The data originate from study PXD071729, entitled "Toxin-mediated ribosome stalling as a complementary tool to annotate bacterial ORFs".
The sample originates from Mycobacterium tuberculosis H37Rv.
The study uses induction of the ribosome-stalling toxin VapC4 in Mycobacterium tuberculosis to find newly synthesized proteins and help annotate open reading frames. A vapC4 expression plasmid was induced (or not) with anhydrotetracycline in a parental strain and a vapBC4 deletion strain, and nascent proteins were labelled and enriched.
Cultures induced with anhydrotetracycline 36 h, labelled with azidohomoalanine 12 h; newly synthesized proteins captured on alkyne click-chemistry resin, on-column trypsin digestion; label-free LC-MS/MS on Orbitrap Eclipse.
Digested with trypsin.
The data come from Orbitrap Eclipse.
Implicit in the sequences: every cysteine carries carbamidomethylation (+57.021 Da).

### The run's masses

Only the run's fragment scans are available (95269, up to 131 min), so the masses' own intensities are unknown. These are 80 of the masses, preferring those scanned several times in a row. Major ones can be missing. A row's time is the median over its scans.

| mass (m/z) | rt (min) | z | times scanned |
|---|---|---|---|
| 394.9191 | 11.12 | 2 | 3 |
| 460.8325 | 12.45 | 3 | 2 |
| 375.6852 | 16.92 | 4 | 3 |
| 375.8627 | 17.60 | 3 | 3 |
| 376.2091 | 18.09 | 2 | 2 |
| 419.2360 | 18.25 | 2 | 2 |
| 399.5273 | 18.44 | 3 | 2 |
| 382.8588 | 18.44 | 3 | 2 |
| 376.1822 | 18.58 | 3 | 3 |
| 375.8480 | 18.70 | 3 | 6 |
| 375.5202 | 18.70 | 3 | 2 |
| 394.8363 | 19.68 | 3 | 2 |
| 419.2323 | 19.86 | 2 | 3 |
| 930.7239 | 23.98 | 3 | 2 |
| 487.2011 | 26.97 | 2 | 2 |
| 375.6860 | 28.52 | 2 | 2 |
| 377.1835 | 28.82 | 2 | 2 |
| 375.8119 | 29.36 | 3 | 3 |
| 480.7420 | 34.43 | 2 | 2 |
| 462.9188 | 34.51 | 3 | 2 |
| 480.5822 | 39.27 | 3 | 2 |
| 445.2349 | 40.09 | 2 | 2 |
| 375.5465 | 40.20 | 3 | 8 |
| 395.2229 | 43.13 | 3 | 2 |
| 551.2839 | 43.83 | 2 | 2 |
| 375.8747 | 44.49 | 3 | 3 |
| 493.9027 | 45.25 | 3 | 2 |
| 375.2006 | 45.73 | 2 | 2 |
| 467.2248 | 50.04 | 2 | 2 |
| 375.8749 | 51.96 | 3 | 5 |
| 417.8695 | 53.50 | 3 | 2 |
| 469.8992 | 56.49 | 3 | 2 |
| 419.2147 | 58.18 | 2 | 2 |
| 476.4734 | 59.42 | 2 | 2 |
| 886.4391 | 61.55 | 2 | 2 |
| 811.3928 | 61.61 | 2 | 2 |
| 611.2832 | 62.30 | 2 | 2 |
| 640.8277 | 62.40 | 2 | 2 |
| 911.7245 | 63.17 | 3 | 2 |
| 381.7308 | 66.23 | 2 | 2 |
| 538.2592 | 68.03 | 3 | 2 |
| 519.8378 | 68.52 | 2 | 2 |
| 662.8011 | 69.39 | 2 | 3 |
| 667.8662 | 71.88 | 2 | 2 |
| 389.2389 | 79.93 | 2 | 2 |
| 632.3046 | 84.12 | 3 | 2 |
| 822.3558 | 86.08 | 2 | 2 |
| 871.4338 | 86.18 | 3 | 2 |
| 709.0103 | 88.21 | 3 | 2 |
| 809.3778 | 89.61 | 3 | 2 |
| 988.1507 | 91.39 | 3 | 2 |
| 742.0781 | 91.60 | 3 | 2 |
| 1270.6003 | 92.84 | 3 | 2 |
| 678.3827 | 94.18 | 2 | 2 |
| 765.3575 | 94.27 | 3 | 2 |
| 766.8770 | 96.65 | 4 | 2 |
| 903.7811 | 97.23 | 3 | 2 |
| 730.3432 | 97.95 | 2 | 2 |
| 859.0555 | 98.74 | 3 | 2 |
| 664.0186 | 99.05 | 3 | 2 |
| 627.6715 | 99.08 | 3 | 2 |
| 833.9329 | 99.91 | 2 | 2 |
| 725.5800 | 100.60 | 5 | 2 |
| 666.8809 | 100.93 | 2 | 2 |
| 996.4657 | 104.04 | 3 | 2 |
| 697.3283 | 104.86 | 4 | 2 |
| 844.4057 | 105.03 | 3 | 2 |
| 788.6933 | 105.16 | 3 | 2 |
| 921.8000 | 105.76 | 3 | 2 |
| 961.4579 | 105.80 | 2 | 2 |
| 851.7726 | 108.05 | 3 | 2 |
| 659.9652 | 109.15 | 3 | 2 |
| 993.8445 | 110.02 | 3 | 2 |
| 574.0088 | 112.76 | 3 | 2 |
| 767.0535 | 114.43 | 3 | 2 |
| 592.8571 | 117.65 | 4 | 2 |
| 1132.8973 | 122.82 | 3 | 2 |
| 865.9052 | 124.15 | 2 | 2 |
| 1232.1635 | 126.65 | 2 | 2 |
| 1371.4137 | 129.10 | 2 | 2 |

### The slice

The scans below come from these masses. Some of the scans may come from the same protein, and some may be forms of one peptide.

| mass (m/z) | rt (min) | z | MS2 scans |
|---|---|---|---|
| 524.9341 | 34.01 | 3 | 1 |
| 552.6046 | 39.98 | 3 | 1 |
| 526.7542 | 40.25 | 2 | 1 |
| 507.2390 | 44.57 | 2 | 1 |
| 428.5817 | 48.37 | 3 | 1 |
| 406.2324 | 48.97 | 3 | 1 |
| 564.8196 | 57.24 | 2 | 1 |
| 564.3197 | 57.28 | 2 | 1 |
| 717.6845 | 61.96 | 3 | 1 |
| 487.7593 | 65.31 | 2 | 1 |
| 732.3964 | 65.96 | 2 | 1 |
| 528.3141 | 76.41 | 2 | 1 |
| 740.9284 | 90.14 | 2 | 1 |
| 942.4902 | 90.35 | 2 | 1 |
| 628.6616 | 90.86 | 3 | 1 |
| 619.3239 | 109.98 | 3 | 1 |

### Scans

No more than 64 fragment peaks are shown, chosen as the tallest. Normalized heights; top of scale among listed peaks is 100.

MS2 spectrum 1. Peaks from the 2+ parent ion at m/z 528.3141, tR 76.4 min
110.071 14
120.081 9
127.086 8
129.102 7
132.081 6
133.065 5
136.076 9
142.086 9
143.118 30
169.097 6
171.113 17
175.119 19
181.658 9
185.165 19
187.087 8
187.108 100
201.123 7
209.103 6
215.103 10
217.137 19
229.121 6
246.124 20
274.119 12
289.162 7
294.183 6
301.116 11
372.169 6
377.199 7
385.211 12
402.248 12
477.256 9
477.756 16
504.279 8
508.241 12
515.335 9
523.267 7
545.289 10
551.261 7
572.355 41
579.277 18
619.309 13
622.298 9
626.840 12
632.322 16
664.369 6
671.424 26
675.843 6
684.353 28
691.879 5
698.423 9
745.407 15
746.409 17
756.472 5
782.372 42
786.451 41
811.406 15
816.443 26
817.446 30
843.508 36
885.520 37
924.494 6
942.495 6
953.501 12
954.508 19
Assigned peaks: 175.119 y1 +R | 289.162 y3 +GG | 402.248 y4 +I | 515.335 y5 +L | 572.355 y6 +G | 671.424 y7 +V | 786.451 y8 +D | 885.520 y9 +V | 171.113 b2 +AV | 385.211 b4 +VD | 143.118 a2
Putative peptide: AVVDVGLIGGR
Reliability: almost certain, 99%
Could also be: none close
Protein: Uncharacterized protein Rv0441c (Rv0441c, P9WKW3)
Looks chimeric with: DVDGQLHALSPICR (3+), giving 215.103 b2 | 545.289 y4 | 632.322 y5 | 745.407 y6 | 816.443 y7 | 953.501 y8

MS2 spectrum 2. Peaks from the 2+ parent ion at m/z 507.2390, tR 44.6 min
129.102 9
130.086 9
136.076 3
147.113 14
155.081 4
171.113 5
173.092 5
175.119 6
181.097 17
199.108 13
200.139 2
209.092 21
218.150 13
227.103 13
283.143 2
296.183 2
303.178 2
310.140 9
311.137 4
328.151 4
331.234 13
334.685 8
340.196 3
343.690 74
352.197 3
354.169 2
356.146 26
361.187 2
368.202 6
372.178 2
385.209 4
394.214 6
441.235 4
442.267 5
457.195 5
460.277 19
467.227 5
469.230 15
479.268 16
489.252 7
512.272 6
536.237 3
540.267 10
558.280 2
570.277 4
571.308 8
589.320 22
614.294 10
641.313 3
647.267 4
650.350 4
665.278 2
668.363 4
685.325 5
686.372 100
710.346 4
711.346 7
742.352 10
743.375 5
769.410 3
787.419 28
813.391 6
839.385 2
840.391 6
Assigned peaks: 175.119 y1 +R | 467.227 y3 +YE | 614.294 y4 +F | 685.325 y5 +A | 742.352 y6 +G | 813.391 y7 +A | 311.137 b4-18 | 173.092 a2 | 136.076 imm Y
Putative peptide: EAAGAFYER
Reliability: highly likely, 90%
Could also be: none close
Protein: Isocitrate lyase 2 (icl2, Q8VJU4) (or a close relative)
Looks chimeric with: EPTPEELAK (2+), giving 147.113 y1 | 218.150 y2 | 227.103 b2 | 328.151 b3 | 331.234 y3 | 460.277 y4 | 589.320 y5 | 686.372 y6 | 787.419 y7

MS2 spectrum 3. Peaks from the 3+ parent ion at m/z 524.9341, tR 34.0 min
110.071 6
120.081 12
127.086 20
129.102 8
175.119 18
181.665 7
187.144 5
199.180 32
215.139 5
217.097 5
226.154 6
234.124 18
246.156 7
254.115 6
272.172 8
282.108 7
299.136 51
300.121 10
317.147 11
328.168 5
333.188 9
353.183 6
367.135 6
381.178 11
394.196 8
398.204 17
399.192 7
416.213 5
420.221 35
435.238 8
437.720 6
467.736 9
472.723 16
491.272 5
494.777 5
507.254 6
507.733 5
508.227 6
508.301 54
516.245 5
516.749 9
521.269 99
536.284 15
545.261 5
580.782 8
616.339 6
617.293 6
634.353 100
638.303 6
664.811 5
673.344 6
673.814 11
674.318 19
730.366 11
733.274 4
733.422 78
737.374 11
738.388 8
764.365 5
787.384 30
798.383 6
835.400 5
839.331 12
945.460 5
Assigned peaks: 175.119 y1 +R | 508.301 y4 +PHV | 737.374 y7 +GGD | 437.720 y8^2+ +H | 516.749 y10^2+ +TG | 545.261 y11^2+ +G | 580.782 y12^2+ +A | 638.303 y13^2+ +D | 673.814 y14^2+ +A | 730.366 y15^2+ +I | 491.272 y4-17 | 664.811 y14-18^2+ | 199.180 a2 | 110.071 imm H
Putative peptide: IIADAGTGHGGDPHVR
Reliability: almost certain, 99%
Could also be: none close
Protein: a variant or close relative of Isocitrate lyase 2 (icl2, Q8VJU4)

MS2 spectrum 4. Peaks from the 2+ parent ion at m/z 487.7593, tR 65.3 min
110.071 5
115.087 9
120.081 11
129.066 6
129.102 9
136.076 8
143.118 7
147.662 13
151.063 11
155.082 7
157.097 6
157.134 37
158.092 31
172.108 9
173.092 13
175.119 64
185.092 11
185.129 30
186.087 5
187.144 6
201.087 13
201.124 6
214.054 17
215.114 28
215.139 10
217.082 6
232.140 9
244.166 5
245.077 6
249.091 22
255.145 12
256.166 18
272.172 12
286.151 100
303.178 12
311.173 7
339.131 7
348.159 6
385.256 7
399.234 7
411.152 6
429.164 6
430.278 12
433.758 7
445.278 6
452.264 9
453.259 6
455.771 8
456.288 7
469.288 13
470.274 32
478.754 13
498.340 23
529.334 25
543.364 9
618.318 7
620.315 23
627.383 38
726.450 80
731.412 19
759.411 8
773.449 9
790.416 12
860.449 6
Assigned peaks: 175.119 y1 +R | 430.278 y4 +ALA | 543.364 y5 +L | 731.412 y7 +GM | 158.092 y1-17 | 478.754 parent-18^2+
Putative peptide: QDGMLALAR
Reliability: highly likely, 90%
Could also be: none close
Protein: Isocitrate lyase 2 (icl2, Q8VJU4) (or a close relative)
Looks chimeric with: TM(ox)VELLPR (2+), giving 249.091 b2 | 272.172 y2 | 348.159 b3 | 385.256 y3 | 498.340 y4 | 627.383 y5 | 726.450 y6

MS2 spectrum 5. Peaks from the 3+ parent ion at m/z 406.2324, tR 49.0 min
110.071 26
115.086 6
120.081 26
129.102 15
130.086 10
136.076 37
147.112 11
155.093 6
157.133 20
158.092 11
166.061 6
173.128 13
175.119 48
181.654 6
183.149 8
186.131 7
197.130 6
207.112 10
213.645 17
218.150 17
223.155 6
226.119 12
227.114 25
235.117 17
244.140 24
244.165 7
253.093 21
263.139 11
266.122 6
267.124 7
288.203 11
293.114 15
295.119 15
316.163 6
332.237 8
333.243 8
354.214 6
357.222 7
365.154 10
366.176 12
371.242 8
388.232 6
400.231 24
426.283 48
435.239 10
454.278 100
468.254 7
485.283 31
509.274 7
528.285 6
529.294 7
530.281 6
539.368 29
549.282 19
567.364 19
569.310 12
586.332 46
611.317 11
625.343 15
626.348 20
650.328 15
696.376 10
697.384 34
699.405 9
Assigned peaks: 175.119 y1 +R | 288.203 y2 +I | 435.239 y3 +M(ox) | 549.282 y4 +N | 650.328 y5 +T | 244.140 b2 +SR | 454.278 b4 +PL | 567.364 b5 +I | 158.092 y1-17 | 371.242 y3-64 | 485.283 y4-64 | 586.332 y5-64 | 227.114 b2-17 | 426.283 a4 | 539.368 a5 | 400.231 parent-18^3+
Putative peptide: SRPLITNM(ox)IR
Reliability: almost certain, 99%
Could also be: none close
Protein: Probable chromosome-partitioning protein ParB (parB, P9WIJ9)

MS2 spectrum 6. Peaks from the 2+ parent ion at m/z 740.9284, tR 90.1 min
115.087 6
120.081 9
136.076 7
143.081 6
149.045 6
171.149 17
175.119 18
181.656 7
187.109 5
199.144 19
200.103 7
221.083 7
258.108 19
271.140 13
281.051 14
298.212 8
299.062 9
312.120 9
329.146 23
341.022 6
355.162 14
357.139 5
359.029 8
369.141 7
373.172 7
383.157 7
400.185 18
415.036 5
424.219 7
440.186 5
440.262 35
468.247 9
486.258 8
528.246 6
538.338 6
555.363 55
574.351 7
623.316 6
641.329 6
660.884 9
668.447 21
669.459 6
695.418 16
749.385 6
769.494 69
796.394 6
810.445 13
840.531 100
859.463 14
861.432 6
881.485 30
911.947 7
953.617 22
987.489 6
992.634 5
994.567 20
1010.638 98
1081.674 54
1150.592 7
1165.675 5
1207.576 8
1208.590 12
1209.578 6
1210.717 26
Assigned peaks: 175.119 y1 +R | 555.363 y5 | 668.447 y6 +I | 769.494 y7 +T | 840.531 y8 +A | 953.617 y9 +L | 1010.638 y10 +G | 1081.674 y11 +A | 1210.717 y12 +E | 143.081 b2 +AA | 271.140 b3 +Q | 400.185 b4 +E | 528.246 b6 +AG | 641.329 b7 +L | 538.338 y5-17 | 992.634 y10-18 | 660.884 y13-18^2+ | 383.157 b4-17 | 623.316 b7-18 | 115.087 a2 | 200.103 internal-AQ | 258.108 internal-QE | 329.146 internal-AQE
Putative peptide: AAQEAGLATIPAIVR
Reliability: almost certain, 99%
Could also be: none close
Protein: Probable chromosome-partitioning protein ParB (parB, P9WIJ9)
Looks chimeric with: DVTGLIADGVVPPAR (2+), giving 373.172 b4 | 440.262 y4 | 486.258 b5 | 695.418 y7 | 810.445 y8 | 881.485 y9 | 994.567 y10

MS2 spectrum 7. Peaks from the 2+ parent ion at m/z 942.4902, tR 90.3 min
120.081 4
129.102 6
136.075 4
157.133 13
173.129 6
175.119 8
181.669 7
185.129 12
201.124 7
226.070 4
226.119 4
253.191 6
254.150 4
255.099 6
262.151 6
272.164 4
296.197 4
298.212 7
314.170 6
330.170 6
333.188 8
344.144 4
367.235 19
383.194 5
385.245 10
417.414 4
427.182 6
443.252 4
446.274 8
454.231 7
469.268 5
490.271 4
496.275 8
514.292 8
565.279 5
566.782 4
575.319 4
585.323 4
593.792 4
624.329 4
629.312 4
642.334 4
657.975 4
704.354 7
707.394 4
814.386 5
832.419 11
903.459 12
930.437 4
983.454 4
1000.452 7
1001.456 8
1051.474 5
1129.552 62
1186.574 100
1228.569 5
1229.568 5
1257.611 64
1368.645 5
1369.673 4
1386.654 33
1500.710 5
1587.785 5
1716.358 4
Assigned peaks: 175.119 y1 +R | 262.151 y2 +S | 333.188 y3 +A | 446.274 y4 +L | 575.319 y5 +E | 704.354 y6 +E | 832.419 y7 +Q | 903.459 y8 +A | 1129.552 y10 +PE | 565.279 y10^2+ | 1186.574 y11 +G | 593.792 y11^2+ | 1257.611 y12 +A | 629.312 y12^2+ | 1386.654 y13 +E | 185.129 b2 +AL | 298.212 b3 +L | 385.245 b4 +S | 1368.645 y13-18 | 367.235 b4-18 | 157.133 a2 | 173.129 internal-LS-28 | 201.124 internal-LS | 226.119 internal-AGP | 254.150 internal-LAS-18 | 272.164 internal-LAS | 314.170 internal-LEA | 443.252 internal-LSLE
Putative peptide: ALLSLEAGPEAQEELASR
Reliability: almost certain, 99%
Could also be: none close
Protein: Probable chromosome-partitioning protein ParB (parB, P9WIJ9)

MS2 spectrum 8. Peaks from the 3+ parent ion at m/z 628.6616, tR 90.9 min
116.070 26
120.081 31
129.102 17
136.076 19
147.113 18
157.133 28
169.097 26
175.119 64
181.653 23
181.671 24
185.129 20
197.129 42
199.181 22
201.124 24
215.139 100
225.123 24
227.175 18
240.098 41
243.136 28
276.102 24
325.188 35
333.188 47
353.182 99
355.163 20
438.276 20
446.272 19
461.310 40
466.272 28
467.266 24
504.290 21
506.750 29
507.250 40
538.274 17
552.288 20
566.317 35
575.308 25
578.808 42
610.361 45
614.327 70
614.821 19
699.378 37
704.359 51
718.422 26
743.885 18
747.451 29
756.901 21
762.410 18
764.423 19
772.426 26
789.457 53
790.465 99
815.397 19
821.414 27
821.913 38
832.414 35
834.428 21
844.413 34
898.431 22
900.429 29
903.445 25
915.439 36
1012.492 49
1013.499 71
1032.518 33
The same neutral mass as scan 7, at another charge. The peaks in common include that scan's b2, y1, y3, y4, y5, y6, y7 and y8.
Assigned peaks: 175.119 y1 +R | 333.188 y3 +AS | 446.272 y4 +L | 575.308 y5 +E | 704.359 y6 +E | 832.414 y7 +Q | 903.445 y8 +A | 185.129 b2 +AL | 815.397 y7-17 | 157.133 a2
Putative peptide: ALLSLEAGPEAQEELASR
Reliability: highly likely, 90%
Could also be: none close
Protein: Probable chromosome-partitioning protein ParB (parB, P9WIJ9)

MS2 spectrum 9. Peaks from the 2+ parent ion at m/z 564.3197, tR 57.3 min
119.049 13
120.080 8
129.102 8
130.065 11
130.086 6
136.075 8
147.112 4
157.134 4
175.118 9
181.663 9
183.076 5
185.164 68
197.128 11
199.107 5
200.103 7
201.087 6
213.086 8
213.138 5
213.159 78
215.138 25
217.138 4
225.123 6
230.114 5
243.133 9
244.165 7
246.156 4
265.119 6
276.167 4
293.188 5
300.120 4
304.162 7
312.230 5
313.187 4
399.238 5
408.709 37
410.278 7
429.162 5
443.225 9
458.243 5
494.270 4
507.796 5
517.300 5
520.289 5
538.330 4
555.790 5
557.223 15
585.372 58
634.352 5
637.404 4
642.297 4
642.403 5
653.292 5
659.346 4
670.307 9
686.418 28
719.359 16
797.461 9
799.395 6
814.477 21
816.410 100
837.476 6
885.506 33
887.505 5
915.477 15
Assigned peaks: 147.112 y1 +K | 517.300 y4 +EQI | 719.359 y6 +SD | 816.410 y7 +P | 408.709 y7^2+ | 915.477 y8 +V | 458.243 y8^2+ | 213.159 b2 +VL | 312.230 b3 +V | 129.102 y1-18 | 130.086 y1-17 | 799.395 y7-17 | 185.164 a2 | 197.128 internal-VP | 300.120 internal-PSD | 429.162 internal-PSDE | 557.223 internal-PSDEQ | 670.307 internal-PSDEQI
Putative peptide: VLVPSDEQIK
Reliability: almost certain, 99%
Could also be: none close
Protein: Isocitrate lyase 2 (icl2, Q8VJU4) (or a close relative)

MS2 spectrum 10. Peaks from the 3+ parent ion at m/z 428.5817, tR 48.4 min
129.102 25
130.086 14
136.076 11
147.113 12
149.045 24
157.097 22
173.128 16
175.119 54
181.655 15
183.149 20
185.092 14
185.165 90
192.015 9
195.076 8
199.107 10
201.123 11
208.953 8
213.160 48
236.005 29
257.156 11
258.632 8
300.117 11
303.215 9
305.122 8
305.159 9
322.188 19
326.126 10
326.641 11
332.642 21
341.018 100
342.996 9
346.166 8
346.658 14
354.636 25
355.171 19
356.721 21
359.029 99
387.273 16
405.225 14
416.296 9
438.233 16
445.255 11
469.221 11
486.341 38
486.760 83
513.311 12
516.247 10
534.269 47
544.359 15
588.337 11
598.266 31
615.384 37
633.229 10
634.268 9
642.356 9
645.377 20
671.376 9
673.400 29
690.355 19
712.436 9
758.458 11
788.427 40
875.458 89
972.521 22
Against scan 9, the neutral mass is about 156.10 Da heavier. Recurring here: scan 9's b2. Moved by the same mass, divided by the ion's charge: that scan's y1 to 303.215 (y2 here), y4 to 673.400 (y5 here), y6 to 875.458 (y7 here), y7 to 972.521 (y8 here), y7^2+ to 486.760 (y8^2+ here).
Assigned peaks: 175.119 y1 +R | 303.215 y2 +K | 416.296 y3 +I | 544.359 y4 +Q | 673.400 y5 +E | 788.427 y6 +D | 875.458 y7 +S | 438.233 y7^2+ | 972.521 y8 +P | 486.760 y8^2+ | 213.160 b2 +VL | 185.165 a2 | 300.117 internal-PSD
Putative peptide: VLVPSDEQIKR
Reliability: almost certain, 99%
Could also be: none close
Protein: Isocitrate lyase 2 (icl2, Q8VJU4) (or a close relative)

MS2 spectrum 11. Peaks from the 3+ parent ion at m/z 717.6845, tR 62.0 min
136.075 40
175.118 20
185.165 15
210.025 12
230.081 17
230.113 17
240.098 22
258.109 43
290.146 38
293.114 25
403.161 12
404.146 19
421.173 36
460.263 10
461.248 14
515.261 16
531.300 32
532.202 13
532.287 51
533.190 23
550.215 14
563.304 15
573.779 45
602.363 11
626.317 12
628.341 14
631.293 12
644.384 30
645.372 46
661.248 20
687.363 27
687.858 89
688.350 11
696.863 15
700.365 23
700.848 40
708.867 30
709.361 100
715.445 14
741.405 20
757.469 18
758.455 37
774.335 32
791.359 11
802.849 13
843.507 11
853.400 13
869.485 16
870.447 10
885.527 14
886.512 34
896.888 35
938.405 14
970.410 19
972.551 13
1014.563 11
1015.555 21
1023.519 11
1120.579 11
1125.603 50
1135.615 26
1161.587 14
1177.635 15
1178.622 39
Assigned peaks: 626.317 y5 | 870.447 b8 | 136.075 imm Y
Putative peptide: AQAVHYVTPTDDNLYQTSK
Reliability: about even, 60%
Could also be: none close
Protein: Isocitrate lyase 2 (icl2, Q8VJU4) (or a close relative), if the peptide is right

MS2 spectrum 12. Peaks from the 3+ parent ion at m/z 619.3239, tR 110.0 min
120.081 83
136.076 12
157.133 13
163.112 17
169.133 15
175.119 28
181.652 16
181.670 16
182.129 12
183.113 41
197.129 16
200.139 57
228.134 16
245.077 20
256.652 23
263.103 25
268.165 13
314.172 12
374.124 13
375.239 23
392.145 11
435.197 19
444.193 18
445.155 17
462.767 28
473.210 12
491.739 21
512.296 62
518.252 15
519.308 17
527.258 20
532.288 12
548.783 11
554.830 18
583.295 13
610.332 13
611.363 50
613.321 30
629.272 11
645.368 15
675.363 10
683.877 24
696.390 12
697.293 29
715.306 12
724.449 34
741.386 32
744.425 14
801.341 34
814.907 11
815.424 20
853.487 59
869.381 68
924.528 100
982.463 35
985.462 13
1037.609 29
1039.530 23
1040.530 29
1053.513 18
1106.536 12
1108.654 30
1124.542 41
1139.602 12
Assigned peaks: 175.119 y1 +R | 375.239 y3 +SI | 512.296 y4 +H | 256.652 y4^2+ | 611.363 y5 +V | 724.449 y6 +L | 853.487 y7 +E | 924.528 y8 +A | 462.767 y8^2+ | 1037.609 y9 +L | 519.308 y9^2+ | 1108.654 y10 +A | 554.830 y10^2+ | 683.877 y12^2+ +EE | 741.386 y13^2+ +D | 814.907 y14^2+ +F | 228.134 b2 +QV | 675.363 y12-17^2+ | 473.210 b4-17 | 801.341 b7-18 | 985.462 b9-18 | 200.139 a2 | 613.321 parent-18^3+ | 245.077 internal-DE | 263.103 internal-FD | 314.172 internal-EAL | 392.145 internal-FDE | 445.155 internal-DEEA | 120.081 imm F
Putative peptide: QVFDEEALAELVHSIR
Reliability: almost certain, 99%
Could also be: none close
Protein: Probable chromosome-partitioning protein ParB (parB, P9WIJ9)

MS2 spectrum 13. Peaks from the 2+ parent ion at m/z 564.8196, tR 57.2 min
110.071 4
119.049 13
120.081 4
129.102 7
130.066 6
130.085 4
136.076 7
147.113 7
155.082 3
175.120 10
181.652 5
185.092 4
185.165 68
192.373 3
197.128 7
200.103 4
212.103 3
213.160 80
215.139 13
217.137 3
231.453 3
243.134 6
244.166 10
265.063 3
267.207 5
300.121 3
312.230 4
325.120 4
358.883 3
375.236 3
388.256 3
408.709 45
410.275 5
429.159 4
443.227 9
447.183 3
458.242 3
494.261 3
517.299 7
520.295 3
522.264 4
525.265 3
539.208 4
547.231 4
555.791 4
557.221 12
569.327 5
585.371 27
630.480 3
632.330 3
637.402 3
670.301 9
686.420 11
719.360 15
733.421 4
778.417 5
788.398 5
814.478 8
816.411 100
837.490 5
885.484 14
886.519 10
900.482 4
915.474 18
Assigned peaks: 147.113 y1 +K | 388.256 y3 +QI | 517.299 y4 +E | 632.330 y5 +D | 719.360 y6 +S | 816.411 y7 +P | 408.709 y7^2+ | 915.474 y8 +V | 458.242 y8^2+ | 213.160 b2 +VL | 312.230 b3 +V | 129.102 y1-18 | 130.085 y1-17 | 185.165 a2 | 185.092 internal-PS | 197.128 internal-VP | 300.121 internal-PSD | 429.159 internal-PSDE | 557.221 internal-PSDEQ | 670.301 internal-PSDEQI
Putative peptide: VLVPSDEQIK as its M+1 isotope
Reliability: almost certain, 99%
Could also be: none close
Protein: Isocitrate lyase 2 (icl2, Q8VJU4) (or a close relative)

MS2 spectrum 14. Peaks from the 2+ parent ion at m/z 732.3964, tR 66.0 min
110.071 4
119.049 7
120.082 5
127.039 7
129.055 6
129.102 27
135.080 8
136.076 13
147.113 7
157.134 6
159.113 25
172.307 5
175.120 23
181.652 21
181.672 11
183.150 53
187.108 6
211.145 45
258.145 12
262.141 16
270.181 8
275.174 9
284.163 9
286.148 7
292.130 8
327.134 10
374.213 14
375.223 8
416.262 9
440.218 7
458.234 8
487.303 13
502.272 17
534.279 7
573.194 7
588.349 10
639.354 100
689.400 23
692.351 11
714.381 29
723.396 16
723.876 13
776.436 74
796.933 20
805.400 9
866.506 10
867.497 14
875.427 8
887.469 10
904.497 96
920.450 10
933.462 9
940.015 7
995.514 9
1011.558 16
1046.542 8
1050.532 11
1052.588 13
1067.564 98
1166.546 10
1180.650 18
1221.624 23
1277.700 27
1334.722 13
Assigned peaks: 175.120 y1 +R | 416.262 y3 +QI | 487.303 y4 +A | 588.349 y5 +T | 689.400 y6 +T | 776.436 y7 +S | 904.497 y8 +Q | 1067.564 y9 +Y | 534.279 y9^2+ | 1180.650 y10 +L | 1277.700 y11 +P | 639.354 y11^2+ | 187.108 b2 +SV | 284.163 b3 +P | 887.469 y8-17 | 1050.532 y9-17 | 159.113 a2 | 723.396 parent-18^2+ | 723.876 parent-17^2+ | 183.150 internal-PL-28 | 211.145 internal-PL | 292.130 internal-YQ | 374.213 internal-PLY | 502.272 internal-PLYQ | 136.076 imm Y
Putative peptide: SVPLYQSTTAQIR
Reliability: almost certain, 99%
Could also be: none close
Protein: Mce-family protein Mce1B (mce1B, O07414)

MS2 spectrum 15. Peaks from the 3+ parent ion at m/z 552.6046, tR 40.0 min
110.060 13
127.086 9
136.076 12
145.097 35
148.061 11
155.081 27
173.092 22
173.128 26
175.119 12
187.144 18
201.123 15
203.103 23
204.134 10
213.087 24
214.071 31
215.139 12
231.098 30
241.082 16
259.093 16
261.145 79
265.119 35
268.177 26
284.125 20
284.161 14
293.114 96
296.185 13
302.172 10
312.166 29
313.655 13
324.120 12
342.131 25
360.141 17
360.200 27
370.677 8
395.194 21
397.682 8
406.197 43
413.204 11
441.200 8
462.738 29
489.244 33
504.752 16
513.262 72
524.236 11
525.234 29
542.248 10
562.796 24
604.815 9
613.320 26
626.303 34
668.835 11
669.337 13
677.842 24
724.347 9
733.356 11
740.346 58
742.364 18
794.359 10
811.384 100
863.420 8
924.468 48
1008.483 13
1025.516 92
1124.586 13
Assigned peaks: 175.119 y1 +R | 360.200 y3 +AN | 489.244 y4 +E | 626.303 y5 +H | 313.655 y5^2+ | 740.346 y6 +N | 370.677 y6^2+ | 811.384 y7 +A | 406.197 y7^2+ | 924.468 y8 +L | 462.738 y8^2+ | 1025.516 y9 +T | 513.262 y9^2+ | 1124.586 y10 +V | 562.796 y10^2+ | 613.320 y11^2+ +T | 677.842 y12^2+ +E | 742.364 y13^2+ +E | 173.092 b2 +AT | 794.359 y7-17 | 397.682 y7-17^2+ | 1008.483 y9-17 | 504.752 y9-17^2+ | 668.835 y12-18^2+ | 733.356 y13-18^2+ | 155.081 b2-18 | 284.125 b3-18 | 145.097 a2 | 173.128 internal-TV-28 | 187.144 internal-TL-28 | 201.123 internal-TV | 203.103 internal-TE-28 | 213.087 internal-TE-18 | 215.139 internal-TL | 231.098 internal-TE | 241.082 internal-EE-18 | 259.093 internal-EE | 284.161 internal-TVT-18 | 302.172 internal-TVT | 342.131 internal-TEE-18 | 360.141 internal-TEE | 669.337 y12-18^2+ M+1
Putative peptide: ATEETVTLANHEANR
Reliability: almost certain, 99%
Could also be: none close
Protein: Probable chromosome-partitioning protein ParB (parB, P9WIJ9)

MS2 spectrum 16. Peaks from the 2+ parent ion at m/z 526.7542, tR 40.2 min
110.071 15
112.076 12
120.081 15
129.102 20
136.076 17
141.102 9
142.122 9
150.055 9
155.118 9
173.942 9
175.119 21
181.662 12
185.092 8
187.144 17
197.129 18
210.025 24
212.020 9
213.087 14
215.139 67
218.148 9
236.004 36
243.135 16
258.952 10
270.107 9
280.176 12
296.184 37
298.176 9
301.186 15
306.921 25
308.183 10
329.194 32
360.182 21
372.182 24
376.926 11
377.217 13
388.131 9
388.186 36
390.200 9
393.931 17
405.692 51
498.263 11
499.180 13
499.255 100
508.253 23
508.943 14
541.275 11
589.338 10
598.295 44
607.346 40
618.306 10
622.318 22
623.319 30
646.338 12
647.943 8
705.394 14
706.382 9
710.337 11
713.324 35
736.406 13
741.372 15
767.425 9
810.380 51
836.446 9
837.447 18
Assigned peaks: 175.119 y1 +R | 329.194 y3 +GP | 541.275 y5 +PD | 598.295 y6 +G | 713.324 y7 +D | 810.380 y8 +P | 405.692 y8^2+ | 243.135 b2 +EL | 215.139 a2 | 270.107 internal-PDG
Putative peptide: ELPDGPDGPR
Reliability: almost certain, 99%
Could also be: none close
Protein: Uncharacterized protein Rv0441c (Rv0441c, P9WKW3)

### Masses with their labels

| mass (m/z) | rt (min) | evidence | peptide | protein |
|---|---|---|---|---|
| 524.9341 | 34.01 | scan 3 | IIADAGTGHGGDPHVR | a variant or close relative of icl2 |
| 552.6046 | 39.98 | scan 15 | ATEETVTLANHEANR | parB |
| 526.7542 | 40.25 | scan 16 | ELPDGPDGPR | Rv0441c |
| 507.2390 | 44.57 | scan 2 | EAAGAFYER | icl2 (or a close relative) |
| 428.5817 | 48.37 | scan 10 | VLVPSDEQIKR | icl2 (or a close relative) |
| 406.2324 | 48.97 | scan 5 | SRPLITNM(ox)IR | parB |
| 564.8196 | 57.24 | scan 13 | VLVPSDEQIK as its M+1 isotope | icl2 (or a close relative) |
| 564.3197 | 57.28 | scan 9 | VLVPSDEQIK | icl2 (or a close relative) |
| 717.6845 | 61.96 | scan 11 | AQAVHYVTPTDDNLYQTSK (uncertain) | icl2 (or a close relative), if the peptide is right |
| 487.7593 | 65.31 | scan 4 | QDGMLALAR | icl2 (or a close relative) |
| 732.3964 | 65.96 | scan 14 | SVPLYQSTTAQIR | mce1B |
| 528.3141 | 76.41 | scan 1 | AVVDVGLIGGR | Rv0441c |
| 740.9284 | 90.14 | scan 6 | AAQEAGLATIPAIVR | parB |
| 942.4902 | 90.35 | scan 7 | ALLSLEAGPEAQEELASR | parB |
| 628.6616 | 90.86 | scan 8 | ALLSLEAGPEAQEELASR | parB |
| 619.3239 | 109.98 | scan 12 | QVFDEEALAELVHSIR | parB |

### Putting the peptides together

- Scans 1 and 16: 2 peptides of Uncharacterized protein Rv0441c (Rv0441c, P9WKW3). These scans cover residues 43-63 of its 142 residues.
- Scans 2, 3, 4, 9, 10 and 13: 5 peptides of Isocitrate lyase 2 (icl2, Q8VJU4) or of its close relatives. Scan 11 may belong here too.
- Scans 5, 6, 7, 8, 12 and 15: 5 peptides of Probable chromosome-partitioning protein ParB (parB, P9WIJ9). These scans cover residues 77-92, 125-139, 190-199, 223-240 and 250-264 of its 344 residues.